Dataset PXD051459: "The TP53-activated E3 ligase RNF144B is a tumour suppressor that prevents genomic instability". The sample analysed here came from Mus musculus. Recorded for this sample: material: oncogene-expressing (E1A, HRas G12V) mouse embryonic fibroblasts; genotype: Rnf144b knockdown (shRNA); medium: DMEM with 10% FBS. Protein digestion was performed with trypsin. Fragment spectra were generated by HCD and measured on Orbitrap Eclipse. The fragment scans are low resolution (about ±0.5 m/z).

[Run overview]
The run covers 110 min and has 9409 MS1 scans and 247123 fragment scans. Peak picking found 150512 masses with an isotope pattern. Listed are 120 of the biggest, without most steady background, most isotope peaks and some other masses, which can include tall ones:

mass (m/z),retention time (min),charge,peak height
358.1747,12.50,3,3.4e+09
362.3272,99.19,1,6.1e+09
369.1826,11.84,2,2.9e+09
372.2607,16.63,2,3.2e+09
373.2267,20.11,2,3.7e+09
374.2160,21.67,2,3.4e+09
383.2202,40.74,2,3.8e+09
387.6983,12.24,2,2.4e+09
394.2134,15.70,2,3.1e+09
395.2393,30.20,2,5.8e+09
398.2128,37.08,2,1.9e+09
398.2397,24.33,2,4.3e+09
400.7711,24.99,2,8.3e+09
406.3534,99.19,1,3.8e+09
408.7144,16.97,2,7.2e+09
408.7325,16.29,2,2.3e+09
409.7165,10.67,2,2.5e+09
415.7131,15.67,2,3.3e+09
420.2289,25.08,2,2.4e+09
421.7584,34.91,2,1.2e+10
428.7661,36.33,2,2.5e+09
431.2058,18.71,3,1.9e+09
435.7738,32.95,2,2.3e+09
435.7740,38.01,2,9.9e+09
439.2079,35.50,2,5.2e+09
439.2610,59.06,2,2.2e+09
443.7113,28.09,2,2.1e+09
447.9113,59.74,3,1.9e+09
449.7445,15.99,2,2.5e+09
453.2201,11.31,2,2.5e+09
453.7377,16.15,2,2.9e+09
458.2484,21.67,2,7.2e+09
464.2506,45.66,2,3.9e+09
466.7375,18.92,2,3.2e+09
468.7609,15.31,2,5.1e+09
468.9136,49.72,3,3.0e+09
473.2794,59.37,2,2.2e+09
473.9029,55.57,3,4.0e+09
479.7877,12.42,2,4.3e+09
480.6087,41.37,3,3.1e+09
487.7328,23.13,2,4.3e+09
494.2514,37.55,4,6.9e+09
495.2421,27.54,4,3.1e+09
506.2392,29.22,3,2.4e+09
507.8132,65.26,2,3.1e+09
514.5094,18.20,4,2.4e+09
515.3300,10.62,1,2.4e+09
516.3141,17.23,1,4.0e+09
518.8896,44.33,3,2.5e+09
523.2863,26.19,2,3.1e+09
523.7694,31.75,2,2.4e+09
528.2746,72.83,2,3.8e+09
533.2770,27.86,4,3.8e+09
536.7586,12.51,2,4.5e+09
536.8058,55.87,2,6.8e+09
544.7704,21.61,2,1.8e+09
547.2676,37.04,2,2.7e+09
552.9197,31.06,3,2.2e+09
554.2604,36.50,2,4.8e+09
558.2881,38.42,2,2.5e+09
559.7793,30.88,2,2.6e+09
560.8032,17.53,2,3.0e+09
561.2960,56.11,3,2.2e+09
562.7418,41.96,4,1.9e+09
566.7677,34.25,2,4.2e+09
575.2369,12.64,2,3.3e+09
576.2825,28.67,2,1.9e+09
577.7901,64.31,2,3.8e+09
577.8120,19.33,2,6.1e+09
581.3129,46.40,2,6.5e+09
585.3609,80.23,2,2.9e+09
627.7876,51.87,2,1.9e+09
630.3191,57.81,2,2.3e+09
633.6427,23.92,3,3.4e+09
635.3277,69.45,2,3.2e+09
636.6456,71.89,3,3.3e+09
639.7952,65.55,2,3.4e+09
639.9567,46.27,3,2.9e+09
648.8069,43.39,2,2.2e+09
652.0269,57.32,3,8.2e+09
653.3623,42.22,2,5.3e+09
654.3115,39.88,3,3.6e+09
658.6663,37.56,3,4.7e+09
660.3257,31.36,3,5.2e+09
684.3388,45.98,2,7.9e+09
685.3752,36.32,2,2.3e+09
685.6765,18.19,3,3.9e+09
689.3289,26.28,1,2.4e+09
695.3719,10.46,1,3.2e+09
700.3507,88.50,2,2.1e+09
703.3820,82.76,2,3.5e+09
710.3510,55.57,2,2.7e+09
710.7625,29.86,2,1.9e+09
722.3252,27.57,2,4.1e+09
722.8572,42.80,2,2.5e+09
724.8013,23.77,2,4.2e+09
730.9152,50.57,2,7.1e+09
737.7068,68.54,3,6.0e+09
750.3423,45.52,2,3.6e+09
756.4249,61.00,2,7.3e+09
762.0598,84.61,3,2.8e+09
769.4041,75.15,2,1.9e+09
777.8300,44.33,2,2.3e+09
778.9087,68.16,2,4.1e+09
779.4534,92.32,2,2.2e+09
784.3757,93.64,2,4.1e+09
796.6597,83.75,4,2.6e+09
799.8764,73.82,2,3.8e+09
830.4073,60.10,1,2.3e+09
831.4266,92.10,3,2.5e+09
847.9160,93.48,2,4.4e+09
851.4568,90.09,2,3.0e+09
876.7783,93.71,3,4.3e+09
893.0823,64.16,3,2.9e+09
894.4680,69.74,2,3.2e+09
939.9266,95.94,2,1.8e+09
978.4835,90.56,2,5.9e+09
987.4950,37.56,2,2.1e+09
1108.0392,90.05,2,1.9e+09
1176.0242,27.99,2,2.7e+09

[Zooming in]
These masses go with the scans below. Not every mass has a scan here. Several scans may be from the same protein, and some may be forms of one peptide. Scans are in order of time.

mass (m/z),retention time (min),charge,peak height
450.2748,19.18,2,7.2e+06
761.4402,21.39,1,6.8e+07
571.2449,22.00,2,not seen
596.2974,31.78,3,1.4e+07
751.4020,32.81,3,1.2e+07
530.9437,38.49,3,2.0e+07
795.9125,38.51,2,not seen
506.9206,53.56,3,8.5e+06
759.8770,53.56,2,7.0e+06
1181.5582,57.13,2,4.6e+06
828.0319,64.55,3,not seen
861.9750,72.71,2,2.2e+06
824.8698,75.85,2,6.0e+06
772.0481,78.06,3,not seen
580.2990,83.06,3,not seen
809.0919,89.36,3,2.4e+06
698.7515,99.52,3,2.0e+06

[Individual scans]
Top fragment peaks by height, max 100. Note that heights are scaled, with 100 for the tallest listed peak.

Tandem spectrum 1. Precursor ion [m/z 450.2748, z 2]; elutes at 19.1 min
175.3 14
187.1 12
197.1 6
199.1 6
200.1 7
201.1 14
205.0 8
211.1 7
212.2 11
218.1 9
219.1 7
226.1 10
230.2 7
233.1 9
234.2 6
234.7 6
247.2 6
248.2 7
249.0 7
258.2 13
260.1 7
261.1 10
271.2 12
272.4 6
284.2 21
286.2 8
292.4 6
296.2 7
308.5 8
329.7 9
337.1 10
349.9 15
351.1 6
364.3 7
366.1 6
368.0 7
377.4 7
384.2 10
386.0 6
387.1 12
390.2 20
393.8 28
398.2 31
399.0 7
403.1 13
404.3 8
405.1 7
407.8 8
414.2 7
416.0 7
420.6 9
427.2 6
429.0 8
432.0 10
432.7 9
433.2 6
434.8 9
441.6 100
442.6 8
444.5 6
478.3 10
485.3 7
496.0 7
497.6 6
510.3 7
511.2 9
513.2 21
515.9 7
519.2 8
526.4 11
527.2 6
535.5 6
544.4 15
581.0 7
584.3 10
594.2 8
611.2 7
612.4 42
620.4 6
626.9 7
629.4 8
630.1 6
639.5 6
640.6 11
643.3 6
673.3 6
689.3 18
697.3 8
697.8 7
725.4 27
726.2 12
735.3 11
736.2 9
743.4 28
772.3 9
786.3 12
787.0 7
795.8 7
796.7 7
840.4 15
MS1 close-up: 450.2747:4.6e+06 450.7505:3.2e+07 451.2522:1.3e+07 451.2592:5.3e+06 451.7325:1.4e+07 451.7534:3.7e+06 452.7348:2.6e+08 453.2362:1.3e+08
Candidate: RNLEVLR - 0.95
From: Integrator complex subunit 1 (Ints1, Q6P4S8)
Peak labels: precursor-18(2+) (441.6), b5 (612.4), y6 (743.4), b6 (725.4), b4 (513.2), y1 (175.3), y3 (387.1), b2 (271.2), b3 (384.2), y5 (629.4), b5-18 (594.2), b3-18 (366.1)

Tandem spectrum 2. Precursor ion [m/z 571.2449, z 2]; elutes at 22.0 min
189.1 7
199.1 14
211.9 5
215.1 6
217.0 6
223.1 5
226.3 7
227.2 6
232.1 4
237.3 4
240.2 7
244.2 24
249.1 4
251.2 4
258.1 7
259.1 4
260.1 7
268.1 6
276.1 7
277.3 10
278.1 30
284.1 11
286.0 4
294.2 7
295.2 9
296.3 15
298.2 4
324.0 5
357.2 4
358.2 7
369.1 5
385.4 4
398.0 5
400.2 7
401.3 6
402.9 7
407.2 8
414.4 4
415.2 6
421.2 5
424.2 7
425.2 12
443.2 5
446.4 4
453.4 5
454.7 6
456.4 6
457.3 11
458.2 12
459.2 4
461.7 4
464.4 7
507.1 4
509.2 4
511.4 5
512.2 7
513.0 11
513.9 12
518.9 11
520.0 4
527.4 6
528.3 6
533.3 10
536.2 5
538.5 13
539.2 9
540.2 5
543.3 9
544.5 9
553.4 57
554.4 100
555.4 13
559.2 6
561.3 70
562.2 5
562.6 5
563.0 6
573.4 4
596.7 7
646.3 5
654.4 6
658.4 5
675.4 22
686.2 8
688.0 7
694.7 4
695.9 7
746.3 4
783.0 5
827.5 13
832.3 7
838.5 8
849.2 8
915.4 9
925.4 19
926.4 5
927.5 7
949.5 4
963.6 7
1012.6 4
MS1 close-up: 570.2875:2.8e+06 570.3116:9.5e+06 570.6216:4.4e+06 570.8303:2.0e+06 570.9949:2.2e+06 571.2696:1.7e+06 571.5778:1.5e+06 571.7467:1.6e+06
Candidate: ESSYNPGEMK - 0.99
From: Urokinase-type plasminogen activator (Plau, P06869)
Peak labels: y5 (561.3), y2 (278.1), y6 (675.4), y8 (925.4), b2-18 (199.1), y5-18 (543.3), y7 (838.5), y3 (407.2), a2 (189.1), a3 (276.1), y4 (464.4), b2 (217.0), y8 M+1 (926.4), y6-17 (658.4), b3-18 (286.0)

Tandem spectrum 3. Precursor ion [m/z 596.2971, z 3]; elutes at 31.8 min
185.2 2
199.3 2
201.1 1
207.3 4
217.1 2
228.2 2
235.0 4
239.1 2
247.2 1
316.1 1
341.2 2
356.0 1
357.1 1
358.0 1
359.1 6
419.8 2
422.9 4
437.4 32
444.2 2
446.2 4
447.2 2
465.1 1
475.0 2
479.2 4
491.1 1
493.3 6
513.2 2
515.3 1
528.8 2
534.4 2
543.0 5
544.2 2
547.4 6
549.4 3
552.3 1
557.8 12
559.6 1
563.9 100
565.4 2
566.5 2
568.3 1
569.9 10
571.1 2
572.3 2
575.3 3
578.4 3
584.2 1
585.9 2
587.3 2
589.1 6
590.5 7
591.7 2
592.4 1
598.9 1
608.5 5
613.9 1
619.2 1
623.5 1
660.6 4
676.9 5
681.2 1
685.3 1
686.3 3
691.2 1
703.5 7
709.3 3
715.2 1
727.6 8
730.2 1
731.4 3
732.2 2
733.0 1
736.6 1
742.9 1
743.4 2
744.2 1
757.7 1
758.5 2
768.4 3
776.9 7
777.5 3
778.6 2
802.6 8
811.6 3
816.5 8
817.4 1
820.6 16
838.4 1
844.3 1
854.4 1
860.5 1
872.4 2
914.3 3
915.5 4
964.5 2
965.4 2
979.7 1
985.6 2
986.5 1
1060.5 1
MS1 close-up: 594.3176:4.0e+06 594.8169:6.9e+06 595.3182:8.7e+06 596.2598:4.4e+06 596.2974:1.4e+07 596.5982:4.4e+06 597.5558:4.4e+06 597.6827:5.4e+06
Candidate: FSVTHHYLVQESPDK - 0.99
From: Rab3 GTPase-activating protein catalytic subunit (Rab3gap1, Q80UJ7)
Peak labels: y14(2+) (820.6), y12(2+) (727.6), y13(2+) (776.9), b8(2+) (493.3), y3 (359.1), y11(2+) (676.9), y10(2+) (608.5), y4 (446.2), b2 (235.0), y8 (915.5), y6-17 (686.3), y5 (575.3), b6 (709.3), y3-18 (341.2), b7 (872.4), b5 (572.3)

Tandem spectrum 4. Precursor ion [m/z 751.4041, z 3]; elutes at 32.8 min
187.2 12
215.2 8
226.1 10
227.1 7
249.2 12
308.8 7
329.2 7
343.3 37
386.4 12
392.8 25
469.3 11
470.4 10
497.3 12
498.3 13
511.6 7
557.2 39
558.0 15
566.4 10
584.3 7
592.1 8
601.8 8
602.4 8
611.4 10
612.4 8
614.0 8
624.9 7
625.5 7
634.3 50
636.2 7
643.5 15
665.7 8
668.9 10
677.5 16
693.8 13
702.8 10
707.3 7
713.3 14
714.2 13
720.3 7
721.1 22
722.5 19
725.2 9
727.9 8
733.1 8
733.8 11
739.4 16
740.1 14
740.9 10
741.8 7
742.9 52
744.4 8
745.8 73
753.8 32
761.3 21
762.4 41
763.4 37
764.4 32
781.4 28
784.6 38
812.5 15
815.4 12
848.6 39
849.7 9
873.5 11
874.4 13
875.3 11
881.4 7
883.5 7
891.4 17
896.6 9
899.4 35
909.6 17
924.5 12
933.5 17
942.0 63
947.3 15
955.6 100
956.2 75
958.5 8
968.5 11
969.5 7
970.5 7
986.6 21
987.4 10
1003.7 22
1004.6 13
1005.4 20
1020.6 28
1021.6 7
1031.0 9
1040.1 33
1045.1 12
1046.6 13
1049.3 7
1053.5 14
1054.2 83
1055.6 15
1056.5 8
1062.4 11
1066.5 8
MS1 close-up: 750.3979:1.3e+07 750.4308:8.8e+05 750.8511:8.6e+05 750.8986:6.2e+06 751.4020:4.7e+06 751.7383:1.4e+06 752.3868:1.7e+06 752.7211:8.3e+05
Candidate: RPTSN[Deamidated]GVVSSPNSTSRPALPVK - 0.95
From: SUZ RNA-binding domain-containing (Szrd1, Q6NXN1)
Peak labels: b19(2+) (955.6), precursor-18(3+) (745.8), y17(2+) (848.6), b5 (557.2), y3 (343.3), b9 or b18(2+) (899.4), y14(2+) (721.1), b10 (986.6), y13(2+) (677.5), y10 (1055.6), b8 (812.5), b7 (713.3), b21(2+) (1053.5), y9 or b10-18 (968.5), a2 (226.1), b10 M+1 (987.4), y10 M+1 (1056.5), b11-17 (1066.5), a10 (958.5), b9-18 (881.4), y12-18(2+) (624.9)

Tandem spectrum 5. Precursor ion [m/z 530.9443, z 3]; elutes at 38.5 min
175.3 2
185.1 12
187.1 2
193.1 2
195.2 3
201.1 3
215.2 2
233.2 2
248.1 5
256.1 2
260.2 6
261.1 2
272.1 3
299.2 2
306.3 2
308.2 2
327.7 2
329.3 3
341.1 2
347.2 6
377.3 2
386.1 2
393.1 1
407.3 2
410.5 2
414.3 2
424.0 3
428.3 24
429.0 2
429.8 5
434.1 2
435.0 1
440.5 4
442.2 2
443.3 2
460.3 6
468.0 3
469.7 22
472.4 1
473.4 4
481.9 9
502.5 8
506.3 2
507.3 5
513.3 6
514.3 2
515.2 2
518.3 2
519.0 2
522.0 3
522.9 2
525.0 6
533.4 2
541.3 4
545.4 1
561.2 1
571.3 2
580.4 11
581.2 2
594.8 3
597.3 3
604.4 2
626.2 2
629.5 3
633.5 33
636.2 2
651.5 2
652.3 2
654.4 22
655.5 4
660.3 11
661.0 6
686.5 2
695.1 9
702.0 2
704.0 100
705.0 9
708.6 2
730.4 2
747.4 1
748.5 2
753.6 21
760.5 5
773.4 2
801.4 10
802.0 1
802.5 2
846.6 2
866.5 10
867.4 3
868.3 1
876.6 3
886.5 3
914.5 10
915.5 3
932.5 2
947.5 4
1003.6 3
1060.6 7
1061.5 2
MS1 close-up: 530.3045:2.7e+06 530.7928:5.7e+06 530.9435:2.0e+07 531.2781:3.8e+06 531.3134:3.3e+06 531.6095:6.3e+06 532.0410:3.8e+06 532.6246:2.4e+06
Candidate: AISC[Carbamidomethyl]VGHLVGHLGDR - 0.99
From: Cullin-associated NEDD8-dissociated protein 2 (Cand2, Q6ZQ73)
Peak labels: y13(2+) (704.0), y6 (654.4), b9(2+) or y13(3+) (469.7), y7 (753.6), b2 (185.1), y11(2+) (580.4), y12(2+) (660.3), y8 (866.5), y13-18(2+) (695.1), y9(2+) (502.5), y10 (1060.6), b5-18 (513.3), y3 (347.2), y14(2+) (760.5), y6 M+1 (655.5), y8 M+1 (867.4), y5 (597.3), y9 (1003.6), y1 (175.3), y10 M+1 (1061.5), b5-18 M+1 (514.3)

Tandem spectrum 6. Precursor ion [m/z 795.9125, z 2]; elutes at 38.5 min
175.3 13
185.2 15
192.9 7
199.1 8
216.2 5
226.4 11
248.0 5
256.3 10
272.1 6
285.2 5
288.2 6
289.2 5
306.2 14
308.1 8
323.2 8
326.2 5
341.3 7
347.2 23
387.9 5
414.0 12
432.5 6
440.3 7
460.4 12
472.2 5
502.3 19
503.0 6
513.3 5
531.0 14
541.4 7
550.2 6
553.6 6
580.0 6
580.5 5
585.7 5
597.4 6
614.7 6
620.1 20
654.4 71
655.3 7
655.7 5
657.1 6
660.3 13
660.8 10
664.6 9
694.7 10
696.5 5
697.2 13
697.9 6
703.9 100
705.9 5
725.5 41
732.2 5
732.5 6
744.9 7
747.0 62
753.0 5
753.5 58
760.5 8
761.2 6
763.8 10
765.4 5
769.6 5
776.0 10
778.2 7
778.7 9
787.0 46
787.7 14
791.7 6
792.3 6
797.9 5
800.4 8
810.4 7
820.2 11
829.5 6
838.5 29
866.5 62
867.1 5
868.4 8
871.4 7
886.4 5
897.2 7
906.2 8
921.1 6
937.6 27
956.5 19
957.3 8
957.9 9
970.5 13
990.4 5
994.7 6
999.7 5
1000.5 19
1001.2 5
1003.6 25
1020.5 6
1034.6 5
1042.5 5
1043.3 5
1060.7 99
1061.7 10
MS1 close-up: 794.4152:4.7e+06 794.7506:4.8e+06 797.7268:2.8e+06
The same neutral mass as scan 5, at another charge and at about the same time. Recurring here: scan 5's y5, y6, y7, y8, y9, y9(2+), y10 and y13(2+).
Candidate: AISC[Carbamidomethyl]VGHLVGHLGDR - 0.99
From: Cullin-associated NEDD8-dissociated protein 2 (Cand2, Q6ZQ73)
Peak labels: y13(2+) (703.9), y10 (1060.7), y6 (654.4), y8 (866.5), y7 (753.5), precursor-18(2+) (787.0), b7 (725.5), b8 (838.5), b9 (937.6), y9 (1003.6), y3 (347.2), y9(2+) (502.3), b2 (185.2), y10(2+) (531.0), y1 (175.3), y4 (460.4), y10 M+1 (1061.7), y6 M+1 (655.3), y5 (597.4), b10 (994.7), b5-18 (513.3)

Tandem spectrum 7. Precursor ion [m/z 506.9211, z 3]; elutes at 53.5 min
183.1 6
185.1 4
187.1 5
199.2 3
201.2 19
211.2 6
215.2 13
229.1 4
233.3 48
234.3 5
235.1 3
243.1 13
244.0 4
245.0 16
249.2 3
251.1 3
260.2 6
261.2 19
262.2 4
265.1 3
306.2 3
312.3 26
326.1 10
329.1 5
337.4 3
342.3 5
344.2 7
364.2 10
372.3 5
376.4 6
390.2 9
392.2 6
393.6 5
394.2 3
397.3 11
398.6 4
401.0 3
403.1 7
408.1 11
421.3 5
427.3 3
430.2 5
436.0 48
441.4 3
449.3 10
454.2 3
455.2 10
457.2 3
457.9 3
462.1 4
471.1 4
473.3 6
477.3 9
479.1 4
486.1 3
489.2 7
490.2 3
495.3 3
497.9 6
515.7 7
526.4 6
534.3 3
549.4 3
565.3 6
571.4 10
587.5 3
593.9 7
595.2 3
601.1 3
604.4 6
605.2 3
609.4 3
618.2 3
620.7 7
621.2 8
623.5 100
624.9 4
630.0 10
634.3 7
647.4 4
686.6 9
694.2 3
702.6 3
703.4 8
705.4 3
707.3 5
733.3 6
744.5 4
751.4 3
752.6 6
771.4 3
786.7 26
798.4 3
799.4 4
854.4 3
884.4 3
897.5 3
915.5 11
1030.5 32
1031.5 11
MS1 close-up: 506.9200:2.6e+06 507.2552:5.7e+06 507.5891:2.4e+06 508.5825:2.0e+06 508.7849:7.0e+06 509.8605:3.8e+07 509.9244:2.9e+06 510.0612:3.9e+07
Candidate: FLEVDEYPEHIK - 0.99
From: Ubiquitin carboxyl-terminal hydrolase 47 (Usp47, Q8BY87)
Peak labels: y5 (623.5), a2 (233.3), y8 (1030.5), y5(2+) (312.3), b2 (261.2), b2-18 (243.1), y3 (397.3), y7 (915.5), y8 M+1 (1031.5), y10(2+) (630.0), b3 (390.2), y11(2+) (686.6), y8(2+) (515.7), b4 (489.2), y4 (526.4), b5 (604.4), y2 (260.2), b5 M+1 (605.2)

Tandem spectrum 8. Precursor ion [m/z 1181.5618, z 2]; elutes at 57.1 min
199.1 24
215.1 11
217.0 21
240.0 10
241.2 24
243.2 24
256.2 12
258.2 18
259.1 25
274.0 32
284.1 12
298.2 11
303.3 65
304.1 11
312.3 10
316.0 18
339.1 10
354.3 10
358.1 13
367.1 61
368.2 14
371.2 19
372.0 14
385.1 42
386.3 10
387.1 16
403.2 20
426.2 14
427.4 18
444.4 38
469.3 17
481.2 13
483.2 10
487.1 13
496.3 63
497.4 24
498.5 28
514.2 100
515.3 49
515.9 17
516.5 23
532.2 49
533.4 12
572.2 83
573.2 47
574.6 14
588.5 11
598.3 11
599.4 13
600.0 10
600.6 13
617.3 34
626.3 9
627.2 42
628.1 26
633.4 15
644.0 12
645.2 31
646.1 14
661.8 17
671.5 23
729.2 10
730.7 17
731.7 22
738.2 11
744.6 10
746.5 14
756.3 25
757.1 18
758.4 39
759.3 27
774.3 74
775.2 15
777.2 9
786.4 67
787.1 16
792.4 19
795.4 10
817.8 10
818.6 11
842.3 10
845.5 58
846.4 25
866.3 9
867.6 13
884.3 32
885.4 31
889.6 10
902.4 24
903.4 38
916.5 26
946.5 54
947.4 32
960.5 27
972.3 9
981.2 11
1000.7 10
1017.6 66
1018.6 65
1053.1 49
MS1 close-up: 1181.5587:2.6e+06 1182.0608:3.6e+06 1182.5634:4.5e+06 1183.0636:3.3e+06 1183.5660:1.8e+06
Candidate: EEGSELEQPFAQATSSVGPDRK - 0.99
From: Scaffold attachment factor B1 (Safb, D3YXK2) (or a close relative)
Peak labels: b5-18 (514.2), y5 (572.2), b7 (774.3), y10 (1017.6), y2 (303.3), y8 (845.5), y9 (946.5), b5 (532.2), b6-18 (627.2), b4-18 (385.1), y7 (758.4), y9 M+1 (947.4), b6 (645.2), y8 M+1 (846.4), b7-18 (756.3), b2 (259.1), b2-18 (241.2), b8 (902.4), y6 (671.5), b4 (403.2), b3 (316.0), b7 M+1 (775.2), b6 M+1 (646.1), b5 M+1 (533.4), b3-18 (298.2)

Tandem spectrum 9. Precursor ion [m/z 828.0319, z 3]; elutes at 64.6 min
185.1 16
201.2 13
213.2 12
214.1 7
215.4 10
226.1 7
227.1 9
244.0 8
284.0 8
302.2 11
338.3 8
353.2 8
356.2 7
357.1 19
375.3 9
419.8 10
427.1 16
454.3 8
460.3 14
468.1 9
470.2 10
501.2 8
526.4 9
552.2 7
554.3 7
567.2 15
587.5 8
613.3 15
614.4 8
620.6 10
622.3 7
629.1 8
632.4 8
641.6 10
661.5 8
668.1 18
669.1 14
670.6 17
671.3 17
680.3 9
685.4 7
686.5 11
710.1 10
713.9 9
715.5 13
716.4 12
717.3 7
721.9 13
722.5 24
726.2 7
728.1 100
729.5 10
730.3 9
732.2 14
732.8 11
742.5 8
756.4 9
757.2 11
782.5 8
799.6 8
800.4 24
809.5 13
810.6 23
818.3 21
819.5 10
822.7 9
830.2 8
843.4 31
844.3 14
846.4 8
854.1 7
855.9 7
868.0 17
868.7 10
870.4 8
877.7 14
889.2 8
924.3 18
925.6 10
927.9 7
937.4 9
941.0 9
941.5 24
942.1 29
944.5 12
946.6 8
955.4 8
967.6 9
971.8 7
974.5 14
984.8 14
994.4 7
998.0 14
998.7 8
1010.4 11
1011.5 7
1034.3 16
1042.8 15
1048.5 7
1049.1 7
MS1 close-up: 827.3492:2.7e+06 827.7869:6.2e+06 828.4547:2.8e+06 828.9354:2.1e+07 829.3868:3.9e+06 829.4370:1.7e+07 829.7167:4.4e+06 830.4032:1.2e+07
Candidate: DGEPPQMLLEDSNNVDDSVHDR - 0.99
From: Ubiquitin carboxyl-terminal hydrolase 47 (Usp47, Q8BY87)
Peak labels: y6 (728.1), y7 (843.4), y8 (942.1), y3 (427.1), b11(2+) or y5 (613.3), b16(2+) (877.7), y7 M+1 (844.3), y12(2+) (686.5), y6-18 (710.1), b13(2+) (713.9), y11(2+) (629.1), b3-18 (284.0)

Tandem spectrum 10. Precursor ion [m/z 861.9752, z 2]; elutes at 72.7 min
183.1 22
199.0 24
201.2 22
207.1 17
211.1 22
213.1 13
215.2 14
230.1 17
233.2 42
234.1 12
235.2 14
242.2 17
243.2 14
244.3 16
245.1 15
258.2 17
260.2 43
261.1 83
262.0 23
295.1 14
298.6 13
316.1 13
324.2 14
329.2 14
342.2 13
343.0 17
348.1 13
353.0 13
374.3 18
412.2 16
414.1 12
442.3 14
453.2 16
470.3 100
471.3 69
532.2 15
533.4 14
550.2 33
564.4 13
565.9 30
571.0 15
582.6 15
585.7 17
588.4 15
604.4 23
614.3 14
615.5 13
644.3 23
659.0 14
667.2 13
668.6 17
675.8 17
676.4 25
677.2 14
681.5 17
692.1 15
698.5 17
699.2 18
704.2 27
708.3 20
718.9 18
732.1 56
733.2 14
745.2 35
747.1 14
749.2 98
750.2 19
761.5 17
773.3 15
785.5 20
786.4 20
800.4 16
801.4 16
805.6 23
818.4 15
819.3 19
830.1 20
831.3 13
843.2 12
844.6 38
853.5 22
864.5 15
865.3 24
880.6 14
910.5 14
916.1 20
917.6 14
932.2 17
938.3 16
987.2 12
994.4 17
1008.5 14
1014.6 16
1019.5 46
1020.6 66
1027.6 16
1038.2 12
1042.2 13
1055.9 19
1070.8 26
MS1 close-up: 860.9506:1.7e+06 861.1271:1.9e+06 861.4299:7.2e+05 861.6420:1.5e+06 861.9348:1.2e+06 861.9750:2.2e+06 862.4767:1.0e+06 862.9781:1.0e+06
Candidate: FLISDQPHSIDPLLK - 0.99
From: Cullin-associated NEDD8-dissociated protein 2 (Cand2, Q6ZQ73)
Peak labels: y4 (470.3), b2 (261.1), y13(2+) (732.1), y9 (1019.5), y2 (260.2), a2 (233.2), y7 (785.5), b3 (374.3), y2-18 (242.2), y6 (698.5)

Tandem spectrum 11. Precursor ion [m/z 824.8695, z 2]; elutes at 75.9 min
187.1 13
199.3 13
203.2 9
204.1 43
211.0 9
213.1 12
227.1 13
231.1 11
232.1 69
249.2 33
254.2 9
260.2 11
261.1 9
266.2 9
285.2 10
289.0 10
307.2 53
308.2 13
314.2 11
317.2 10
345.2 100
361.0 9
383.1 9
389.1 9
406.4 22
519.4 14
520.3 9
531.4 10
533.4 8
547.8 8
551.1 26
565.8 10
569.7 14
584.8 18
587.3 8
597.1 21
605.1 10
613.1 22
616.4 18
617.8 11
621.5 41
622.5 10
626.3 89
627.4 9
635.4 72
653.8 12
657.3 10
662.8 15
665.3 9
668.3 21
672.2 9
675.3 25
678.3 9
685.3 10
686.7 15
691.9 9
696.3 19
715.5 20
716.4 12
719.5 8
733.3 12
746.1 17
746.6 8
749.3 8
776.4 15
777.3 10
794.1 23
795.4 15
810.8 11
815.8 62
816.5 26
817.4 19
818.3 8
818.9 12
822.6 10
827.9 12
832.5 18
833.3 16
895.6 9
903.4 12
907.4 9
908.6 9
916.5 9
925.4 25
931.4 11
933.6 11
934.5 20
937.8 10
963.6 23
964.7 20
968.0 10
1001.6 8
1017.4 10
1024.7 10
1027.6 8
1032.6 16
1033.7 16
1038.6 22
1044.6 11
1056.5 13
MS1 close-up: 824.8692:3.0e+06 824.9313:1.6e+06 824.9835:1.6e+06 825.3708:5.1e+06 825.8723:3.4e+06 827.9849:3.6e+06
Candidate: C[Carbamidomethyl]ALMEQVAHQTMVM - 0.99
From: Hsp90 co-chaperone Cdc37 (Cdc37, Q61081)
Peak labels: b3 (345.2), b11(2+) (635.4), b2 (232.1), precursor-18(2+) (815.8), a2 (204.1), y2 (249.2), b7 (832.5), b8 (903.4), b6 (733.3), y9 (1044.6), a3 (317.2), b5 (605.1), y8 (916.5), b5-18 or y10(2+) (587.3)

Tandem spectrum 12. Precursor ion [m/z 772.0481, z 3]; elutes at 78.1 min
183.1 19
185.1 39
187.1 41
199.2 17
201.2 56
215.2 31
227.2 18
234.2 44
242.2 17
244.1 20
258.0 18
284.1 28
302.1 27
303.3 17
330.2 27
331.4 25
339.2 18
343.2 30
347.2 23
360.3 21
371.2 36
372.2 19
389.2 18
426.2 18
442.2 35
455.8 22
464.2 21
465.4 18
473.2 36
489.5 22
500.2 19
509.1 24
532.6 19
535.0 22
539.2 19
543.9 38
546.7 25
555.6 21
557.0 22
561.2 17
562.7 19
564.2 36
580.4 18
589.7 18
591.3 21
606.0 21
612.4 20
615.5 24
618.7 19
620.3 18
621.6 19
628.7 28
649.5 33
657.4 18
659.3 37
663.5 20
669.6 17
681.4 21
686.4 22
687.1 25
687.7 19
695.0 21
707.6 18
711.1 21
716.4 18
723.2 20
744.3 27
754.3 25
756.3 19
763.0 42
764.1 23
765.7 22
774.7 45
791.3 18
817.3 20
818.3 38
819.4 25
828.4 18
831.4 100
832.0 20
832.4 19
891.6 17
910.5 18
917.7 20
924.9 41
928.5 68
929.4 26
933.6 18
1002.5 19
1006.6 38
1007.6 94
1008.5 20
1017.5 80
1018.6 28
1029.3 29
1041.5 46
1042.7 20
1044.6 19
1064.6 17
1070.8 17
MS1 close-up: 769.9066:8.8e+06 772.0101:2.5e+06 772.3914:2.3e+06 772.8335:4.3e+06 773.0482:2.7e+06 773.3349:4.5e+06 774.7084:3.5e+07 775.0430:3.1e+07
Candidate: VTEHLTSC[Carbamidomethyl]IQQWGDSVLGQR - 0.99
From: Integrator complex subunit 1 (Ints1, Q6P4S8)
Peak labels: y8 (831.4), y9 (1017.5), b8 (928.5), b2 (201.2), b9 (1041.5), b4(2+) (234.2), y16(2+) (924.9), b18(2+) (1006.6), y6 (659.3), y4 (473.2), b11(2+) (649.5), y9 M+1 (1018.6), b3 (330.2), a3 (302.1), b8 M+1 (929.4), b6 (681.4), y3 (360.3), y14(2+) (817.3), b9 M+1 (1042.7), b2-18 (183.1), b5 (580.4), b14(2+) (828.4), b19(2+) (1070.8)

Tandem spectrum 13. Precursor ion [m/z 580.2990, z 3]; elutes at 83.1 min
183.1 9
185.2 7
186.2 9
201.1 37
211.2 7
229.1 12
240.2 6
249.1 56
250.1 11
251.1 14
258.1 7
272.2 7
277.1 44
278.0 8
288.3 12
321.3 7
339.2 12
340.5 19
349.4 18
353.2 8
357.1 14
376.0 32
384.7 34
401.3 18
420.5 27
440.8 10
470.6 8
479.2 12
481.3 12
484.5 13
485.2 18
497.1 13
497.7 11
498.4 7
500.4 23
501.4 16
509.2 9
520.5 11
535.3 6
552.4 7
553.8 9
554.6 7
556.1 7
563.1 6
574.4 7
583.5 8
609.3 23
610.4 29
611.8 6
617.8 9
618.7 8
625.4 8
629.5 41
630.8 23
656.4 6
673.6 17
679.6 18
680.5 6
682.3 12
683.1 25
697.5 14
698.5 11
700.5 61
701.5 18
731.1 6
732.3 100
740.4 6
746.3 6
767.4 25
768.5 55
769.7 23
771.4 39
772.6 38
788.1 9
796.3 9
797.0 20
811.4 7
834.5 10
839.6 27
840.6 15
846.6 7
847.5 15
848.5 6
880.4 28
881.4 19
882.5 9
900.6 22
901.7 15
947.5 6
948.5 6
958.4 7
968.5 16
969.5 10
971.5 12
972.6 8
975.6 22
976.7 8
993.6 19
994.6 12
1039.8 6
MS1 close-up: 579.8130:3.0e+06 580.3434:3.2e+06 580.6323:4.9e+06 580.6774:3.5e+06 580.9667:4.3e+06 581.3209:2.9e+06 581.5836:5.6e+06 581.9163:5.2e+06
Candidate: FEVEQLILHEYYR - 0.99
From: Urokinase-type plasminogen activator (Plau, P06869)
Peak labels: y11(2+) (732.3), a2 (249.1), b2 (277.1), b3 (376.0), y6 (880.4), y5 (767.4), y6 M+1 (881.4), y7 (993.6), y10(2+) (682.3), y7 M+1 (994.6), y6(2+) (440.8), y12(2+) (796.3), y9(2+) (617.8), y8(2+) (553.8), precursor-18(3+) (574.4), b6 (746.3)

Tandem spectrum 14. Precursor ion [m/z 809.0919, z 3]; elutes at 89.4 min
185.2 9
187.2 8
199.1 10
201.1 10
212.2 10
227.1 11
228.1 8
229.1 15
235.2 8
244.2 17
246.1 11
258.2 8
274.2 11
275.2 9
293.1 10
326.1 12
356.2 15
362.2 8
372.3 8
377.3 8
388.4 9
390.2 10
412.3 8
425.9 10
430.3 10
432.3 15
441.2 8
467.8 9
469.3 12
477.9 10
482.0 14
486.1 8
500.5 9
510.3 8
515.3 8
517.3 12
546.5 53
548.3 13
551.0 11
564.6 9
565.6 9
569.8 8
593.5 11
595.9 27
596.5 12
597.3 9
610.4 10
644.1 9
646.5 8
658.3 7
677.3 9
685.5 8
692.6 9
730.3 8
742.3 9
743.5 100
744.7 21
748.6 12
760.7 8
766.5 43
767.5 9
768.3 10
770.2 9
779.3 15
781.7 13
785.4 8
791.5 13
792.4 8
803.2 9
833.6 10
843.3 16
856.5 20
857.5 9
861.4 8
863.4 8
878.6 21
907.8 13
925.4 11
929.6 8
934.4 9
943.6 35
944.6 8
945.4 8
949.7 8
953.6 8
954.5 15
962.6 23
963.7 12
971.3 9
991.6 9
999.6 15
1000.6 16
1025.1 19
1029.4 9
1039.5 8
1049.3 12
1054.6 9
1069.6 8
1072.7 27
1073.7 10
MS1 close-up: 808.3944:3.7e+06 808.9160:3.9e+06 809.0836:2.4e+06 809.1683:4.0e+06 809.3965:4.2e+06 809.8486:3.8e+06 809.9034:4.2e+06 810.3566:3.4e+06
Candidate: RLGPGGLDPVEVYESLPEELQK - 0.99
From: Hsp90 co-chaperone Cdc37 (Cdc37, Q61081)
Peak labels: y6 (743.5), b11(2+) (546.5), b8 (766.5), y8 (943.6), b12(2+) (595.9), y9 (1072.7), b10 (962.6), b9(2+) (432.3), b10(2+) (482.0), y4 (517.3), b10 M+1 (963.7), y9 M+1 (1073.7), b14(2+) (742.3), b8 M+1 (767.5), y3 (388.4), y9-18 (1054.6), y5 (646.5), y20-18(2+) (1069.6), b15(2+) (785.4)

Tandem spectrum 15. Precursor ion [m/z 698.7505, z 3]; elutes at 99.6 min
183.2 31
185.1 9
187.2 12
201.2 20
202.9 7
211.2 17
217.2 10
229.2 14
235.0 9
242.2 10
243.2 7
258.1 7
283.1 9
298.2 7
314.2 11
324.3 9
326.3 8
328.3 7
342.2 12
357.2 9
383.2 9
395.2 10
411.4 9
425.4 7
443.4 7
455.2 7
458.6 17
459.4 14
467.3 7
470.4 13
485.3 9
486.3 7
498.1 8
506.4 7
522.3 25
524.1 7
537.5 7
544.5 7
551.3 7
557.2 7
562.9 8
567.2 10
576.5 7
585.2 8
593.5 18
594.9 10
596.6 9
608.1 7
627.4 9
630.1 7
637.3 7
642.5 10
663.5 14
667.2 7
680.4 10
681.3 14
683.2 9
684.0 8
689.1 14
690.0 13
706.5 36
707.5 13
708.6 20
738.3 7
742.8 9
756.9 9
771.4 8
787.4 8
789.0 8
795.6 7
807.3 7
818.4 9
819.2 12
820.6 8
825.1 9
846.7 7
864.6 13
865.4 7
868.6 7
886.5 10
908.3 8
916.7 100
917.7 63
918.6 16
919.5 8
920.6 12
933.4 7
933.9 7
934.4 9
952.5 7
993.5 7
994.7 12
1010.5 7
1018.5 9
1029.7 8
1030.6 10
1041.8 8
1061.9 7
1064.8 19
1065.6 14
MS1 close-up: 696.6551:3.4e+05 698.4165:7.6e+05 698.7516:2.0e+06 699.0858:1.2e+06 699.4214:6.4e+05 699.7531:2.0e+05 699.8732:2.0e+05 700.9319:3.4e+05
Candidate: LDLQPILAEALPILASFLR isolated at M+1 - 0.99
From: Cullin-associated NEDD8-dissociated protein 2 (Cand2, Q6ZQ73)
Peak labels: y8 (916.7), y8 M+1 (917.7), y6 (706.5), y4 (522.3), a2 (201.2), b10 (1064.8), y5 (593.5), b2-18 (211.2), b10 M+1 (1065.6), b2 (229.2), b4 (470.4), b8 (864.6), b3 (342.2), a3 (314.2), b5 (567.2), b6 (680.4), b3-18 (324.3), y9 (1029.7), b8 M+1 (865.4), y17(2+) (933.4), b9 (993.5)

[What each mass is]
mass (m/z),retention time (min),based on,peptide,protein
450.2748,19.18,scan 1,RNLEVLR,Ints1
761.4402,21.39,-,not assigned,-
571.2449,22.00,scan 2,ESSYNPGEMK,Plau
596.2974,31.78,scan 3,FSVTHHYLVQESPDK,Rab3gap1
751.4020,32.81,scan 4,RPTSN[Deamidated]GVVSSPNSTSRPALPVK,Szrd1
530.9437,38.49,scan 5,AISC[Carbamidomethyl]VGHLVGHLGDR,Cand2
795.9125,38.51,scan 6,AISC[Carbamidomethyl]VGHLVGHLGDR,Cand2
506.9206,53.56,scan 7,FLEVDEYPEHIK,Usp47
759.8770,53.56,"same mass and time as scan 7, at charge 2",FLEVDEYPEHIK,Usp47
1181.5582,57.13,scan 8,EEGSELEQPFAQATSSVGPDRK,Safb (or a close relative)
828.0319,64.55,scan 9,DGEPPQMLLEDSNNVDDSVHDR,Usp47
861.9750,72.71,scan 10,FLISDQPHSIDPLLK,Cand2
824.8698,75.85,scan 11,C[Carbamidomethyl]ALMEQVAHQTMVM,Cdc37
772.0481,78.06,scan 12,VTEHLTSC[Carbamidomethyl]IQQWGDSVLGQR,Ints1
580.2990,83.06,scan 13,FEVEQLILHEYYR,Plau
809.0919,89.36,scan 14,RLGPGGLDPVEVYESLPEELQK,Cdc37
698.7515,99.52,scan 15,LDLQPILAEALPILASFLR isolated at M+1,Cand2

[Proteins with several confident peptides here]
- Scans 1 and 12: 2 peptides of Integrator complex subunit 1 (Ints1, Q6P4S8). These scans cover residues 572-578 and 1784-1803 of its 2195 residues.
- Scans 2 and 13: 2 peptides of Urokinase-type plasminogen activator (Plau, P06869). These scans cover residues 246-268 of its 433 residues.
- Scans 5, 6, 10 and 15: 3 peptides of Cullin-associated NEDD8-dissociated protein 2 (Cand2, Q6ZQ73). These scans cover residues 590-604, 643-661 and 995-1009 of its 1235 residues.
- Scans 7 and 9: 2 peptides of Ubiquitin carboxyl-terminal hydrolase 47 (Usp47, Q8BY87). These scans cover residues 131-152 and 572-583 of its 1376 residues.
- Scans 11 and 14: 2 peptides of Hsp90 co-chaperone Cdc37 (Cdc37, Q61081). These scans cover residues 204-217 and 287-308 of its 379 residues.